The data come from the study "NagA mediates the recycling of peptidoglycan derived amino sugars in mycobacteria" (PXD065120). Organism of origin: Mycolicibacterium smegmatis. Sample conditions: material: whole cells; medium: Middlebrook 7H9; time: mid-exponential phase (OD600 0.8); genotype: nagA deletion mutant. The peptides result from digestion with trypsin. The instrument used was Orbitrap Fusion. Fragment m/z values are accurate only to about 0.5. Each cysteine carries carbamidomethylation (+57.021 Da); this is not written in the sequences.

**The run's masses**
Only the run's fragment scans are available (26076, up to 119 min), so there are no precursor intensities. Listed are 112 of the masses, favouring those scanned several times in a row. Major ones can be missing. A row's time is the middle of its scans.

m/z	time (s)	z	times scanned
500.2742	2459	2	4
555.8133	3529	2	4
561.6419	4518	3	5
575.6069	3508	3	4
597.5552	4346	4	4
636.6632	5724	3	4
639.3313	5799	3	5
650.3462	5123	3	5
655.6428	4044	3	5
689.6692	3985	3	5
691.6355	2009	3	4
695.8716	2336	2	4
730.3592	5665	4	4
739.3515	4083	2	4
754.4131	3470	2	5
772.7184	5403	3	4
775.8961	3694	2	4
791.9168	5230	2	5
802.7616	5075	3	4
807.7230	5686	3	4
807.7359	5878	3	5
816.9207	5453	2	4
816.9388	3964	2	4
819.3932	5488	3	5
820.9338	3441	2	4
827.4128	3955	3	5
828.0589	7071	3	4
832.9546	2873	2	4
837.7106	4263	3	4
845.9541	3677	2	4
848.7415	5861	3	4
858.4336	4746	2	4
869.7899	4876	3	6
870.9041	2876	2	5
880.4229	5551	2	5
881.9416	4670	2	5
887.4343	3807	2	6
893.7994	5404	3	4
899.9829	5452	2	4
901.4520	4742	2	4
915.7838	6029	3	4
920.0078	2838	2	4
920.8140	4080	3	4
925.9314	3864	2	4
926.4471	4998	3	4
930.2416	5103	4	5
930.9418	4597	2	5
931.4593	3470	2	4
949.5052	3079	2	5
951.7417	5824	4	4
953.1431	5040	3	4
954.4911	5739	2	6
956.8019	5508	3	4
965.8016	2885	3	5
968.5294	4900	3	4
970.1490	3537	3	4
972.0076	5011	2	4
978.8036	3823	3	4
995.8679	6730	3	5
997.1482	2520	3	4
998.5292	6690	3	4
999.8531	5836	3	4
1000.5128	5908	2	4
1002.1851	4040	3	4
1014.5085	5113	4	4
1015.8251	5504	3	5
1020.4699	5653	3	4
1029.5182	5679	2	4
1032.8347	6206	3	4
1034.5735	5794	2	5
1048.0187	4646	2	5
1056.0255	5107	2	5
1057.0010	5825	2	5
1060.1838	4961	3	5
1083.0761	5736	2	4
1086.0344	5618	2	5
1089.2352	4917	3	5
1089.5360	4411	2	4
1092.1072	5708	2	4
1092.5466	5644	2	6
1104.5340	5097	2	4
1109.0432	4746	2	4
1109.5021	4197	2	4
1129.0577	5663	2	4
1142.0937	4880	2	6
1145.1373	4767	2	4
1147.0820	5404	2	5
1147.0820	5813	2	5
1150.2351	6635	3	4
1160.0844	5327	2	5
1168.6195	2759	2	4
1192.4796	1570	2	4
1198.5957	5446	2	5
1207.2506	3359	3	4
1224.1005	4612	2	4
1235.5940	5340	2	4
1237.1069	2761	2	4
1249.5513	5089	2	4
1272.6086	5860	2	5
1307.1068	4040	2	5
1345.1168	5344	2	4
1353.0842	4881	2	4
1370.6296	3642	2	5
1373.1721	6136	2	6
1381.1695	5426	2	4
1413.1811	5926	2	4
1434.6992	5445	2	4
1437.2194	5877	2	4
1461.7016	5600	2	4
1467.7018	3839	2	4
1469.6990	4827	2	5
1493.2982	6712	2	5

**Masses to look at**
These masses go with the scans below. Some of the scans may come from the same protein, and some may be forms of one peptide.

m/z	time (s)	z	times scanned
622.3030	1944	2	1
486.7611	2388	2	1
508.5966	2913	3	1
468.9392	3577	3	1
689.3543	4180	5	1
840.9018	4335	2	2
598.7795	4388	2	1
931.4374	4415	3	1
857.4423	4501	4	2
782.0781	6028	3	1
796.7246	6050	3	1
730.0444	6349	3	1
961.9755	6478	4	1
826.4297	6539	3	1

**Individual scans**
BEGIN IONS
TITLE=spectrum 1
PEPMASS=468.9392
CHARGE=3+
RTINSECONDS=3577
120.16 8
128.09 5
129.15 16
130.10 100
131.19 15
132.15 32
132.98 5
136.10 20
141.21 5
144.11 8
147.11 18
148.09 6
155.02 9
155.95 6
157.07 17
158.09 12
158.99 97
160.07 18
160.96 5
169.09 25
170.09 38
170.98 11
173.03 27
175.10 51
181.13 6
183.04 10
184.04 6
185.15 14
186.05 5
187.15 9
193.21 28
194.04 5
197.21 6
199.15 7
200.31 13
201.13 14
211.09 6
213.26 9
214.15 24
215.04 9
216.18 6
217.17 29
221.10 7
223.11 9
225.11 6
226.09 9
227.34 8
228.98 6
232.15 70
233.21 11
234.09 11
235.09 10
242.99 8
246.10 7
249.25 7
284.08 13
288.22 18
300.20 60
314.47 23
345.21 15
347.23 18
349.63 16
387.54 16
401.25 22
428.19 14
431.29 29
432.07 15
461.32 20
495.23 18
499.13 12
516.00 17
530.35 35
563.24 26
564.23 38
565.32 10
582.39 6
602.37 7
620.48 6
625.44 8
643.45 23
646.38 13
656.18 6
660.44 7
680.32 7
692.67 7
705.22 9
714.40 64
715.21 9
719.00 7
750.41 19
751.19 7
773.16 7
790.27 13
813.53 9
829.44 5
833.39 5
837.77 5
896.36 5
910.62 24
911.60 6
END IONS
Fragment ions: y1-H2O+ = 157.07 | y1+ = 175.10 | y3++ = 201.13 | a2+ = 217.17 | y2+ = 288.22 | y3+ = 401.25 | b4+ = 495.23 | y4+ = 530.35 | y5-H2O+ = 625.44 | y5+ = 643.45 | y6+ = 714.40 | y6+ isotope = 715.21 | y7+ = 813.53 | y8+ = 910.62 | y8+ isotope = 911.60
Leading candidate: M(ox)PLHPVAIELLR
Conf.: 99%
From: L-threonylcarbamoyladenylate synthase (MSMEI_4820, I7FIS1)

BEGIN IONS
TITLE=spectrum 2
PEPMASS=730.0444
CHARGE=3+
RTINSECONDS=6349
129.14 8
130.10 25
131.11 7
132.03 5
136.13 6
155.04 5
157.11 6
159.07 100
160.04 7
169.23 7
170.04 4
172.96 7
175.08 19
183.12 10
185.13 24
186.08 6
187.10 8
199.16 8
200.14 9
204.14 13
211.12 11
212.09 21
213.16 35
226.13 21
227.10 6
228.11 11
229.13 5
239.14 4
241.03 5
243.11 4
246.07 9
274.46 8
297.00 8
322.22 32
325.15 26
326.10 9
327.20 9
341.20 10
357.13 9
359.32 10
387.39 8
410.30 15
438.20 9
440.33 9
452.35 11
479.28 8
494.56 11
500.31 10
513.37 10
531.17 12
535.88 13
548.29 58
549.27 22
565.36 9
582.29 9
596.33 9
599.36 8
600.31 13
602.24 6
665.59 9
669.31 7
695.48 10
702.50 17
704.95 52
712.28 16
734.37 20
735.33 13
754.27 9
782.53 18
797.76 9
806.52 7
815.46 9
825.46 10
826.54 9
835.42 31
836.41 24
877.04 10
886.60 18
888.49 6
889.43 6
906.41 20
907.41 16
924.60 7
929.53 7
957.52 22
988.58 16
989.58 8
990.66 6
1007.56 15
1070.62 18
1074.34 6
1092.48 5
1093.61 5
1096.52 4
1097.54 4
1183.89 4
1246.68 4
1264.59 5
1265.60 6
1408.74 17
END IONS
Fragment ions: y1-H2O+ = 157.11 | Imm-W = 159.07 | y1+ = 175.08 | a2+ = 185.13 | b2+ = 213.16 | y3++ = 226.13 | y2+ = 322.22 | y4+ = 548.29 | y4+ isotope = 549.27 | b7+ = 712.28 | y5+ = 734.37 | b8+ = 825.46 | y6+ = 835.42 | y7-H2O+ = 888.49 | y7-NH3+ = 889.43 | y7+ = 906.41 | b9+ = 924.60 | y17++ = 988.58 | b18++ = 1007.56 | y8+ = 1092.48 | b11+ = 1096.52 | y10+ = 1264.59
Leading candidate: VLIANSNLVGDWATWPEFR
Conf.: 99%
From: Urocanate hydratase (hutU, A0QRN3)

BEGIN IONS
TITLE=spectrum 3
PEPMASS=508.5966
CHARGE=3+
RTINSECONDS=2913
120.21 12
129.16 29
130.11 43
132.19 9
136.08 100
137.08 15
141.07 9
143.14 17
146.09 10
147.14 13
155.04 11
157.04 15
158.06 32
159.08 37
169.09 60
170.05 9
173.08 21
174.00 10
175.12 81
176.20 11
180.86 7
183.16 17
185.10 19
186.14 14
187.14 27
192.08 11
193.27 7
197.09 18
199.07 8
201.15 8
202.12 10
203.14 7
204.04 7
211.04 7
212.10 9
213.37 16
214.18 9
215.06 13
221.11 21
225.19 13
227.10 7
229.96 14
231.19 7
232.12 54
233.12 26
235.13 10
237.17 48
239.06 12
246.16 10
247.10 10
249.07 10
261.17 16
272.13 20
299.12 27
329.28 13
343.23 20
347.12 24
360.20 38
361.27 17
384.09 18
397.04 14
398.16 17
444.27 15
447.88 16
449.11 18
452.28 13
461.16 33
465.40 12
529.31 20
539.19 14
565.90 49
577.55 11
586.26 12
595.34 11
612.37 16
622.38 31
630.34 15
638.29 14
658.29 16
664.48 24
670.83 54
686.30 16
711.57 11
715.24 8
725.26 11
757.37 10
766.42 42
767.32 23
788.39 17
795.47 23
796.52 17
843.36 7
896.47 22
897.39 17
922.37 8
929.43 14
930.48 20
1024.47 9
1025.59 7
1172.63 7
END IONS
Fragment ions: Imm-F = 120.21 | Imm-W = 159.08 | a2+ = 169.09 | y1+ = 175.12 | b2+ = 197.09 | y2+ = 272.13 | y3+ = 343.23 | y6++ = 398.16 | y7++ = 449.11 | y4+ = 529.31 | y9++ = 586.26 | y5+ = 658.29 | y11++ = 664.48 | y6+ = 795.47 | y7+ = 896.47 | y8+ = 1024.47 | y8+ isotope = 1025.59
Leading candidate: PVGVFQTHEWAPR
Conf.: 98%
From: Urocanate hydratase (hutU, A0QRN3)

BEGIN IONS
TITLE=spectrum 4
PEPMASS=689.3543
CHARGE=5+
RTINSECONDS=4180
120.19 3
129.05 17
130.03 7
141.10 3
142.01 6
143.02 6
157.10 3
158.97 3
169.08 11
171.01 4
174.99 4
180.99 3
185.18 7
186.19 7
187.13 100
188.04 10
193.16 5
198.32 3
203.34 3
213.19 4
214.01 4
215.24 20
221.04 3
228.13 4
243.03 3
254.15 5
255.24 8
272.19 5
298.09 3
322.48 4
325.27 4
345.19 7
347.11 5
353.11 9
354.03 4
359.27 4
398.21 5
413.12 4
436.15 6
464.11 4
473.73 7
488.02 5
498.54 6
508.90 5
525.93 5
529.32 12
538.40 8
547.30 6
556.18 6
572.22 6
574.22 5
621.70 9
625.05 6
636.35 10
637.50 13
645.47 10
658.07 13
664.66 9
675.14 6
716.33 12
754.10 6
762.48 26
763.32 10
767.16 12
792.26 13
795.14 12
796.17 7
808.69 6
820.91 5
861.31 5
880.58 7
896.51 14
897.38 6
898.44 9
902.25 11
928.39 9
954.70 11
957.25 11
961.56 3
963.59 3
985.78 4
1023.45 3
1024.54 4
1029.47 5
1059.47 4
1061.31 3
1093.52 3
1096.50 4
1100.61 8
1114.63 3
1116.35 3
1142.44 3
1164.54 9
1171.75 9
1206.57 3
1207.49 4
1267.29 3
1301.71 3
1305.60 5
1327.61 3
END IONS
Compared with scan 3, the neutral mass is about 1918.97 Da heavier. The peaks in common include scan 3's y2+, y4+, y7+, y8+ and y11++.
Fragment ions: Imm-F = 120.19 | a2+ = 187.13 | b2+ = 215.24 | y2-NH3+ = 255.24 | y2+ = 272.19 | y3-H2O+ = 325.27 | y4+ = 529.32 | y11++ = 664.66 | y13++ = 762.48 | y7+ = 896.51 | y7+ isotope = 897.38 | y16++ = 898.44 | y8+ = 1024.54 | y9+ = 1171.75 | y11+ = 1327.61
Leading candidate: TLTTLREDETM(ox)LVQSGKPVGVFQTHEWAPR
Conf.: 99%
From: Urocanate hydratase (hutU, A0QRN3)

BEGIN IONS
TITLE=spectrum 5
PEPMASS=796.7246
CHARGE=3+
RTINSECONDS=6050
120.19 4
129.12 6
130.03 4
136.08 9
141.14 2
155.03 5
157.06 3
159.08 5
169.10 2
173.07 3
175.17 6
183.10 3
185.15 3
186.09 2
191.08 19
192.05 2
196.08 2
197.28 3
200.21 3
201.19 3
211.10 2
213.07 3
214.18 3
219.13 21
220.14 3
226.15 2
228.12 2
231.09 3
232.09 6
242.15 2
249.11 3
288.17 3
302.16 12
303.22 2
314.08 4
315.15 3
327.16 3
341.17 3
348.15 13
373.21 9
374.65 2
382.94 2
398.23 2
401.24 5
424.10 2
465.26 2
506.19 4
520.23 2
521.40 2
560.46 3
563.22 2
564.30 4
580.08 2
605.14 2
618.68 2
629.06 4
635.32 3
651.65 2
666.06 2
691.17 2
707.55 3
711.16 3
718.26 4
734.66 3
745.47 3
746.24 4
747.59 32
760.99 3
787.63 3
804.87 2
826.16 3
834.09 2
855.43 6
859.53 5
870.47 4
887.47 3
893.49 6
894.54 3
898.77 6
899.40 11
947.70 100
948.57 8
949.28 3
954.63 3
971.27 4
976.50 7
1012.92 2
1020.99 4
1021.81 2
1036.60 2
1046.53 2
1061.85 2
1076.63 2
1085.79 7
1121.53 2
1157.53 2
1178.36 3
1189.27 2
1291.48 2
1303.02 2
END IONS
Fragment ions: Imm-F = 120.19 | Imm-Y = 136.08 | y1+ = 175.17 | a2+ = 191.08 | b2+ = 219.13 | y2+ = 232.09 | b3+ = 348.15 | y12++ = 747.59 | y14++ = 870.47 | y7+ = 893.49 | y7+ isotope = 894.54 | y15++ = 899.40 | y16++ = 947.70 | y17++ = 1020.99
Leading candidate: AFEFPGFVPAYIRPQFCEGR
Conf.: 99%
From: Urocanate hydratase (hutU, A0QRN3)

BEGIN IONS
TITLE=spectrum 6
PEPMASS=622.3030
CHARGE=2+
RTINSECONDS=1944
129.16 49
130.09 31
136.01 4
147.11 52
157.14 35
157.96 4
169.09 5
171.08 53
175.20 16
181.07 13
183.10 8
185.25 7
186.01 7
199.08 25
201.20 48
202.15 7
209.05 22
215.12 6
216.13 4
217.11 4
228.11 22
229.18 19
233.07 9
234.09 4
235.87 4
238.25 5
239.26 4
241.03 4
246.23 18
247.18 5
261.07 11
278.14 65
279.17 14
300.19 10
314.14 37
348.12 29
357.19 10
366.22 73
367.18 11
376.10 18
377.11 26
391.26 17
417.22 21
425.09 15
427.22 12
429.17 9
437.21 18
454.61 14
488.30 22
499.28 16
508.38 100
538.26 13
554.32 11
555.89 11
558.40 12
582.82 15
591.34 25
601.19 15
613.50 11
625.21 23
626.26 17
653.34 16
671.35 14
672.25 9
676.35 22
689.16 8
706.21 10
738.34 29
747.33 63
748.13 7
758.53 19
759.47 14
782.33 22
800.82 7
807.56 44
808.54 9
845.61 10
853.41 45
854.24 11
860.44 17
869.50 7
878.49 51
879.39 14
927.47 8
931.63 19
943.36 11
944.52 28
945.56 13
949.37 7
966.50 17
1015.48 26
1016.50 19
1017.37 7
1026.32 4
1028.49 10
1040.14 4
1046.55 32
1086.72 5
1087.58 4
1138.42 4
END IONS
Fragment ions: y1-H2O+ = 129.16 | y1+ = 147.11 | a2+ = 201.20 | b2+ = 229.18 | y2+ = 278.14 | b3-H2O+ = 348.12 | b3+ = 366.22 | b3+ isotope = 367.18 | y3+ = 391.26 | b4+ = 437.21 | y9++ = 508.38 | b5+ = 538.26 | y5+ = 591.34 | parent-H2O++ = 613.50 | b6+ = 653.34 | y6+ = 706.21 | b7+ = 782.33 | y7+ = 807.56 | y7+ isotope = 808.54 | b8+ = 853.41 | b8+ isotope = 854.24 | y8-H2O+ = 860.44 | y8+ = 878.49 | y8+ isotope = 879.39 | b9+ = 966.50 | y9+ = 1015.48 | y9+ isotope = 1016.50
Leading candidate: DIHATDEAIMK
Conf.: 99%
From: Urocanate hydratase (hutU, A0QRN3)

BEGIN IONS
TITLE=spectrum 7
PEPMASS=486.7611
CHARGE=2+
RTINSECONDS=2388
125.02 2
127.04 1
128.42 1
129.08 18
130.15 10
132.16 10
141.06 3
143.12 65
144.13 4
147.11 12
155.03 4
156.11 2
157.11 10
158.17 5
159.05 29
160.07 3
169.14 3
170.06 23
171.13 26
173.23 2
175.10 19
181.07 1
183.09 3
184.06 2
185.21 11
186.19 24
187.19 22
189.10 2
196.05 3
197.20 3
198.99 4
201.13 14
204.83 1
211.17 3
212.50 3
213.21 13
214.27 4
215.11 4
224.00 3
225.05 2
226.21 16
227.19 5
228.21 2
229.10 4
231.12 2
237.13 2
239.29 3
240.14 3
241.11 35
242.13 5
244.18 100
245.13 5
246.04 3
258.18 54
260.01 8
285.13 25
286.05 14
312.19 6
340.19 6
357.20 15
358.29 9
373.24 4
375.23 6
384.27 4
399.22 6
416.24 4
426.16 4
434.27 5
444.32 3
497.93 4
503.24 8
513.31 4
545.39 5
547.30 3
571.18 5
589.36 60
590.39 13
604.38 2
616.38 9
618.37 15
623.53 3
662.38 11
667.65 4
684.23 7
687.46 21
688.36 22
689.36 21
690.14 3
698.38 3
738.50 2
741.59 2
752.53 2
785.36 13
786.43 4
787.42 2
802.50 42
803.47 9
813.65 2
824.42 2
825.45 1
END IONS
Fragment ions: y1-H2O+ = 129.08 | y1+ = 147.11 | y2-H2O+ = 226.21 | y2+ = 244.18 | a2+ = 258.18 | b3+ = 357.20 | y4-NH3+ = 399.22 | y4+ = 416.24 | y5+ = 503.24 | y6+ = 616.38 | y7+ = 687.46
Leading candidate: WVALSGDPK
Conf.: 99%
From: Urocanate hydratase (hutU, A0QRN3)

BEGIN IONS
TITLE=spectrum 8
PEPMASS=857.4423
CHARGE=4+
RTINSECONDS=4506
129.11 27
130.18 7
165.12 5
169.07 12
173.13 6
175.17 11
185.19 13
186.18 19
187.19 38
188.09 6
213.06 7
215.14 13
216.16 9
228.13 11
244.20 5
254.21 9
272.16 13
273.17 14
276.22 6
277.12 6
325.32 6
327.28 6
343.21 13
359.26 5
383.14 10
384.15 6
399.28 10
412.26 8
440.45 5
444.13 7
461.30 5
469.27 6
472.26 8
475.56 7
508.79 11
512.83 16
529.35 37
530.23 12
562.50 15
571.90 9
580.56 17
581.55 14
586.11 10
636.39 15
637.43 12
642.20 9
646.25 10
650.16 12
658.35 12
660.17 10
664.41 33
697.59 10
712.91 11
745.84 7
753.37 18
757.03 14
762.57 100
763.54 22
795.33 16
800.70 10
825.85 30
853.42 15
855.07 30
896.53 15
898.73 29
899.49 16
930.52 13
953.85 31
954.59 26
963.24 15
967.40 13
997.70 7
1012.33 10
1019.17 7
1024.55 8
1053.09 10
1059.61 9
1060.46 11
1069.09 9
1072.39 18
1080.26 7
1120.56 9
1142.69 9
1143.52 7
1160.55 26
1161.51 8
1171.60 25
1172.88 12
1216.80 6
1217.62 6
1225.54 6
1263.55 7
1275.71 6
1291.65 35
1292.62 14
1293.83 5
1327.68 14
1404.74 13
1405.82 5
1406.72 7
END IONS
Against scan 4, the neutral mass is about 16.00 Da lighter. Shared peaks include scan 4's y4+, y7+, y8+, y9+, y11+, y11++, y13++ and y16++.
Fragment ions: y1+ = 175.17 | a2+ = 187.19 | b2+ = 215.14 | y2-H2O+ = 254.21 | y2+ = 272.16 | y3-H2O+ = 325.32 | y3+ = 343.21 | b4-H2O+ = 399.28 | y8++ = 512.83 | y4+ = 529.35 | y4+ isotope = 530.23 | b11++ = 646.25 | y5+ = 658.35 | y11++ = 664.41 | y13++ = 762.57 | y6+ = 795.33 | y15++ = 855.07 | y7+ = 896.53 | y16++ = 898.73 | b8+ = 930.52 | y18++ = 1012.33 | y8+ = 1024.55 | b9+ = 1059.61 | b10-H2O+ = 1142.69 | b10+ = 1160.55 | b10+ isotope = 1161.51 | y9+ = 1171.60 | b11+ = 1291.65 | b11+ isotope = 1292.62 | y11+ = 1327.68 | b12+ = 1404.74 | b12+ isotope = 1405.82
Leading candidate: TLTTLREDETMLVQSGKPVGVFQTHEWAPR
Conf.: 99%
From: Urocanate hydratase (hutU, A0QRN3)

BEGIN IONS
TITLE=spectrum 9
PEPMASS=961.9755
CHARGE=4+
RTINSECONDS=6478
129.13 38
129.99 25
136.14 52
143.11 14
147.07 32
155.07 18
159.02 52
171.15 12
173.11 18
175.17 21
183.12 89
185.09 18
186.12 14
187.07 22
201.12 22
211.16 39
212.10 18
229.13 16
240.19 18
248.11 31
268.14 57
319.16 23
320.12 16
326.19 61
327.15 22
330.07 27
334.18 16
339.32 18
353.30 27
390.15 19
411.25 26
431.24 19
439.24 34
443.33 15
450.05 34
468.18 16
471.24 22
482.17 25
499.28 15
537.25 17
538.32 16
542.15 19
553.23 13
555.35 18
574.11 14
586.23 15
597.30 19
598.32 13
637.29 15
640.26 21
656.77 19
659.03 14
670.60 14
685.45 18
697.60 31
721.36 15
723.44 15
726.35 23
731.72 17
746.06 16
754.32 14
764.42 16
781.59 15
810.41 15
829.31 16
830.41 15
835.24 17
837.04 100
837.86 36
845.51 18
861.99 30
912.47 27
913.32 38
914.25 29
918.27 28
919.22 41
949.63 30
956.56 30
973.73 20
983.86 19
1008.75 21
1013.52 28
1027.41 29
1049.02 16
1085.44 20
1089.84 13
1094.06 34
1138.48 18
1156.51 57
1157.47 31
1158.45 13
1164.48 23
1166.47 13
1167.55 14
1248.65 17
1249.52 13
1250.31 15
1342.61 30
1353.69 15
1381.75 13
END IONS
Fragment ions: a2+ or y1-H2O+ = 129.13 | Imm-Y = 136.14 | y1+ = 147.07 | Imm-W = 159.02 | y2+ = 248.11 | y3+ = 319.16 | y4+ or b5+ = 482.17 | y5+ = 597.30 | y6+ = 726.35 | y15++ = 861.99 | y7+ = 912.47 | y8+ = 1027.41 | y9-H2O+ = 1138.48 | y9+ = 1156.51 | y9+ isotope = 1157.47 | b22++ = 1167.55 | y11+ = 1342.61 | y24++ = 1353.69
Leading candidate: GVPIDLVTDQTSAHDPLSYLPIGISVEDWEDYATK
Conf.: 90%
From: Urocanate hydratase (hutU, A0QRN3)

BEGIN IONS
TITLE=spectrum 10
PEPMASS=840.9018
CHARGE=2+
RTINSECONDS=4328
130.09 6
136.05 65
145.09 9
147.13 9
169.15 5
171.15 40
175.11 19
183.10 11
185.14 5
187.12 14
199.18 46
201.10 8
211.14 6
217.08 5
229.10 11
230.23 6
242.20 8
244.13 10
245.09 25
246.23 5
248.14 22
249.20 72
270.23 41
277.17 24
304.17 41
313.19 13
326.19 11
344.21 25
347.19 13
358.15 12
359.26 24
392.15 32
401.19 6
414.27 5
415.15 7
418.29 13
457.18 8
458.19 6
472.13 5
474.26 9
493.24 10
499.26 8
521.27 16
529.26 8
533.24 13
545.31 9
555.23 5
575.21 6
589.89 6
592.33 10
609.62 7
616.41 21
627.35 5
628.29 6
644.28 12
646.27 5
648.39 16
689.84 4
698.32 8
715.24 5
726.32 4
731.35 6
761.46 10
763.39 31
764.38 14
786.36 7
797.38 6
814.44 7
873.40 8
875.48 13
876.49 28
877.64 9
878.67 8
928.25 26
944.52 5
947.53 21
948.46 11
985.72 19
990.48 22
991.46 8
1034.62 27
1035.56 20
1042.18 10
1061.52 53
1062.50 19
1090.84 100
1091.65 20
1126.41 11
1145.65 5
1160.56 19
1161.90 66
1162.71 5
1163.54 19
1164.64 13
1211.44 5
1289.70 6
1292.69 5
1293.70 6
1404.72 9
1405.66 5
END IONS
Fragment ions: y1-NH3+ = 130.09 | y1+ = 147.13 | y2+ = 248.14 | a2+ = 249.20 | b2+ = 277.17 | y3+ = 347.19 | b3+ = 392.15 | y4-NH3+ = 401.19 | y4+ = 418.29 | a4+ = 493.24 | b4+ = 521.27 | y5+ = 533.24 | a5+ = 592.33 | y6+ = 648.39 | y7+ = 761.46 | y8+ = 875.48 | y9+ = 990.48 | y9+ isotope = 991.46 | y10+ = 1061.52 | y10+ isotope = 1062.50 | y11+ = 1160.56 | y12+ = 1289.70 | y13+ = 1404.72
Leading candidate: YLDEVADNLDDAVTK
Conf.: 99%
From: Urocanate hydratase (hutU, A0QRN3)

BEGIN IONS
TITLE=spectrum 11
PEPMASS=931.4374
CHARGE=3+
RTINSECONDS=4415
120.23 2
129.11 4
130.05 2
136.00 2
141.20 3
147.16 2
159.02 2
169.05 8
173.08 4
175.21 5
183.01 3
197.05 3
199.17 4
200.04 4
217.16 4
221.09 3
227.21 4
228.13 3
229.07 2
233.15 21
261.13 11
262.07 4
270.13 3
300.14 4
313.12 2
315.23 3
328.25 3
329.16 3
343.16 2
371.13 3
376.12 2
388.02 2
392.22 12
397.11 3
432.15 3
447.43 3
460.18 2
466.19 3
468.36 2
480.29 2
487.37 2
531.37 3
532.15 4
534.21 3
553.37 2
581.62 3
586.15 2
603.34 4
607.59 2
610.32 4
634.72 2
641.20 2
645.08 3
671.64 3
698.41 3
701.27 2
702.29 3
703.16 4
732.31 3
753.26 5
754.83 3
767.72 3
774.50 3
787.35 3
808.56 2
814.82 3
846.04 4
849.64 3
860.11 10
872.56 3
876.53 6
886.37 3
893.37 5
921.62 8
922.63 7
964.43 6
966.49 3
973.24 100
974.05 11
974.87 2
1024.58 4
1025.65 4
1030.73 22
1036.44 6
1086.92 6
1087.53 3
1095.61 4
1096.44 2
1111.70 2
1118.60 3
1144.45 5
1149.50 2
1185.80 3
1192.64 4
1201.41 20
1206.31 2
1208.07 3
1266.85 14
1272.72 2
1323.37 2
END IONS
Fragment ions: y1+ = 175.21 | a2+ = 233.15 | b2+ = 261.13 | y3-H2O+ = 315.23 | b3+ = 392.22 | y6+ = 610.32 | y8+ = 808.56 | y16++ = 860.11 | y9+ = 921.62 | y18++ = 973.24 | y19++ = 1030.73 | y22++ = 1201.41 | y23++ = 1266.85
Leading candidate: M(ox)LMNNLDPENAERPDDLVVYGGTGR
Conf.: 95%
From: Urocanate hydratase (hutU, A0QRN3)

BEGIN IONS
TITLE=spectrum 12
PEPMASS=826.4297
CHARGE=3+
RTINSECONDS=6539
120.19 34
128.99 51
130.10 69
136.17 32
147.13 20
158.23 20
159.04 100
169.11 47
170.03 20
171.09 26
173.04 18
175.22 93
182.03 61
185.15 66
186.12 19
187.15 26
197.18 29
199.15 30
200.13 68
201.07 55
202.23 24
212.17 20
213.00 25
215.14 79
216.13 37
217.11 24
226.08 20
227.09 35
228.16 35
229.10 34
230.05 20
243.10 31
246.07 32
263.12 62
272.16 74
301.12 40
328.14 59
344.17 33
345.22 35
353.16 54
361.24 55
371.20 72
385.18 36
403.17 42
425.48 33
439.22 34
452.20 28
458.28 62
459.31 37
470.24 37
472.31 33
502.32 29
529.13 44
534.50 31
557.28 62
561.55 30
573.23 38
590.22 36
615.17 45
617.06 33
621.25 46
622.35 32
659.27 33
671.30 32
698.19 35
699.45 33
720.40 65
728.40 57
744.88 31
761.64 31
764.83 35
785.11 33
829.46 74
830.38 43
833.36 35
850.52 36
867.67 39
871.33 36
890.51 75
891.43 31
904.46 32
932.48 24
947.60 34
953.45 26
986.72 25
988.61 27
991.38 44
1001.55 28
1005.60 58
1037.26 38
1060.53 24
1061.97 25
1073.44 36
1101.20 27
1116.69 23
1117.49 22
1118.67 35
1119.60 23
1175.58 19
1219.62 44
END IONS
Fragment ions: Imm-Y = 136.17 | Imm-W = 159.04 | y1+ = 175.22 | b2+ = 263.12 | y2+ = 272.16 | y3+ = 371.20 | y4+ = 458.28 | y5+ = 621.25 | y6+ = 720.40 | b7+ = 728.40 | y7+ = 833.36 | y8+ = 890.51 | y8+ isotope = 891.43 | y17++ = 932.48 | b10-H2O+ = 953.45 | y9-NH3+ = 988.61 | y9+ = 1005.60 | y10+ = 1118.67 | y10+ isotope = 1119.60 | y11+ = 1219.62
Leading candidate: DM(ox)PVGVLVGSWTTIDGLVYSVPR
Conf.: 99%
From: L-threonylcarbamoyladenylate synthase (MSMEI_4820, I7FIS1)

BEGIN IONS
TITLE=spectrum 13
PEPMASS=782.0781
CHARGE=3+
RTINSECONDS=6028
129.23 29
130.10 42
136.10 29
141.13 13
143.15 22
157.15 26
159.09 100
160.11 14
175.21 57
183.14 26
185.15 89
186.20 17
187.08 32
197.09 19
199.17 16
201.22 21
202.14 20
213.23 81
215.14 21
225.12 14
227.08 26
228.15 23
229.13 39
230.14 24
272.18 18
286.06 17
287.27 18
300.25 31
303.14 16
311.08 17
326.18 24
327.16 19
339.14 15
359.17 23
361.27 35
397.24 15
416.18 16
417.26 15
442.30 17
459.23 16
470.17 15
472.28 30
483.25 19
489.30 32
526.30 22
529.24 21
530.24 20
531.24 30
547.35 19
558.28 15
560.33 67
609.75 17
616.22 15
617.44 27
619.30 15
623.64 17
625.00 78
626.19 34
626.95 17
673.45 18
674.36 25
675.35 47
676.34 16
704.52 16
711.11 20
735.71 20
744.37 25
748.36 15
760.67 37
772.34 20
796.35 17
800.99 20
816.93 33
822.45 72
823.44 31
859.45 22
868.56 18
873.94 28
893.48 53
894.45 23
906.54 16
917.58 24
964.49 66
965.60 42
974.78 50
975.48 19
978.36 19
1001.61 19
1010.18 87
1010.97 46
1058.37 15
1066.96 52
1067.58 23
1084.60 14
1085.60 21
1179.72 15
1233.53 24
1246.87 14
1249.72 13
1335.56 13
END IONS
Against scan 2, this peptide measures about 156.10 Da heavier. Recurring here: that scan's b2+ and y1+. Moved by the same mass, divided by the ion's charge: that scan's b18++ to 1085.60 (b19++ here), y4+ to 704.52 (y5+ here), y17++ to 1066.96 (y18++ here).
Fragment ions: Imm-W = 159.09 | y1+ = 175.21 | a2+ = 185.15 | b2+ = 213.23 | b3+ = 326.18 | b4+ = 397.24 | y9++ = 625.00 | y5+ = 704.52 | y11++ = 711.11 | y12++ = 760.67 | y13++ = 816.93 | y14++ = 873.94 | b9-H2O+ = 906.54 | y15++ = 917.58 | y16++ = 974.78 | y17++ = 1010.18 | y18++ = 1066.96 | b19++ = 1085.60
Leading candidate: VLIANSNLVGDWATWPEFRR
Conf.: 99%
From: Urocanate hydratase (hutU, A0QRN3)

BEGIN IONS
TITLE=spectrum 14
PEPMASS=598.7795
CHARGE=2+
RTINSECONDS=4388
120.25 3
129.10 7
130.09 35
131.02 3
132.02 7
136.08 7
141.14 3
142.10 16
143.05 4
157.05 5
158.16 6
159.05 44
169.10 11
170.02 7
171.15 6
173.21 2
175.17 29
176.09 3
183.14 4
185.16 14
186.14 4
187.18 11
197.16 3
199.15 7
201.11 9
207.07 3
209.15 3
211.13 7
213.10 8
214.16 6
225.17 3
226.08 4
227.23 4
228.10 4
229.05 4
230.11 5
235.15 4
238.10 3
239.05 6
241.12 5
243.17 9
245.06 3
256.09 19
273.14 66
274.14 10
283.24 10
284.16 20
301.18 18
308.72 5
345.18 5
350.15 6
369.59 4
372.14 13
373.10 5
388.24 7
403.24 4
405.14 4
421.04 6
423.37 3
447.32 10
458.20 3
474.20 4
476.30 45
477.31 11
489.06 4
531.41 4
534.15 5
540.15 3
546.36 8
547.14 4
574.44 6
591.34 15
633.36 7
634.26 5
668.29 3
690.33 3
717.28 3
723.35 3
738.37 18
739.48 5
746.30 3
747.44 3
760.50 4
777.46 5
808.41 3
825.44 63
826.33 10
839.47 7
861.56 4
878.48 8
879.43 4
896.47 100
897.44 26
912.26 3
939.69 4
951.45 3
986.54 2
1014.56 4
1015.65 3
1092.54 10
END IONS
Fragment ions: y1-NH3+ = 158.16 | Imm-W = 159.05 | y1+ = 175.17 | a2+ = 273.14 | b2-H2O+ = 283.24 | b2-NH3+ = 284.16 | b2+ = 301.18 | b3+ = 372.14 | b3+ isotope = 373.10 | y3-NH3+ = 388.24 | y4+ = 476.30 | y4+ isotope = 477.31 | y5+ = 591.34 | y6+ = 738.37 | y6+ isotope = 739.48 | y7-NH3+ = 808.41 | y7+ = 825.44 | y7+ isotope = 826.33 | y8-H2O+ = 878.48 | y8+ = 896.47 | y8+ isotope = 897.44
Leading candidate: NWASFDAMVR
Conf.: 99%
From: Urocanate hydratase (hutU, A0QRN3)

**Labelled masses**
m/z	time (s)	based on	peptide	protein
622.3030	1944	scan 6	DIHATDEAIMK	hutU
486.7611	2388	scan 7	WVALSGDPK	hutU
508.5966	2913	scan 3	PVGVFQTHEWAPR	hutU
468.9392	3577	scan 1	M(ox)PLHPVAIELLR	L-threonylcarbamoyladenylate synthase (I7FIS1)
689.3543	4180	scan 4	TLTTLREDETM(ox)LVQSGKPVGVFQTHEWAPR	hutU
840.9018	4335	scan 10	YLDEVADNLDDAVTK	hutU
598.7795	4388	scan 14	NWASFDAMVR	hutU
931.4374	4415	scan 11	M(ox)LMNNLDPENAERPDDLVVYGGTGR	hutU
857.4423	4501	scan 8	TLTTLREDETMLVQSGKPVGVFQTHEWAPR	hutU
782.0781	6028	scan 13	VLIANSNLVGDWATWPEFRR	hutU
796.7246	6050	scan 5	AFEFPGFVPAYIRPQFCEGR	hutU
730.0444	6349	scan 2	VLIANSNLVGDWATWPEFR	hutU
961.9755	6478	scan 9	GVPIDLVTDQTSAHDPLSYLPIGISVEDWEDYATK	hutU
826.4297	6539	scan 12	DM(ox)PVGVLVGSWTTIDGLVYSVPR	L-threonylcarbamoyladenylate synthase (I7FIS1)

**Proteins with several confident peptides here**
- Scans 1 and 12: 2 peptides of L-threonylcarbamoyladenylate synthase (MSMEI_4820, I7FIS1). These scans cover residues 62-84 and 123-134 of its 221 residues.
- Scans 2, 3, 4, 5, 6, 7, 8, 9, 10, 11, 13 and 14: 11 peptides of Urocanate hydratase (hutU, A0QRN3). These scans cover residues 28-52, 56-115, 206-220, 250-284, 333-352 and 357-376 of its 552 residues.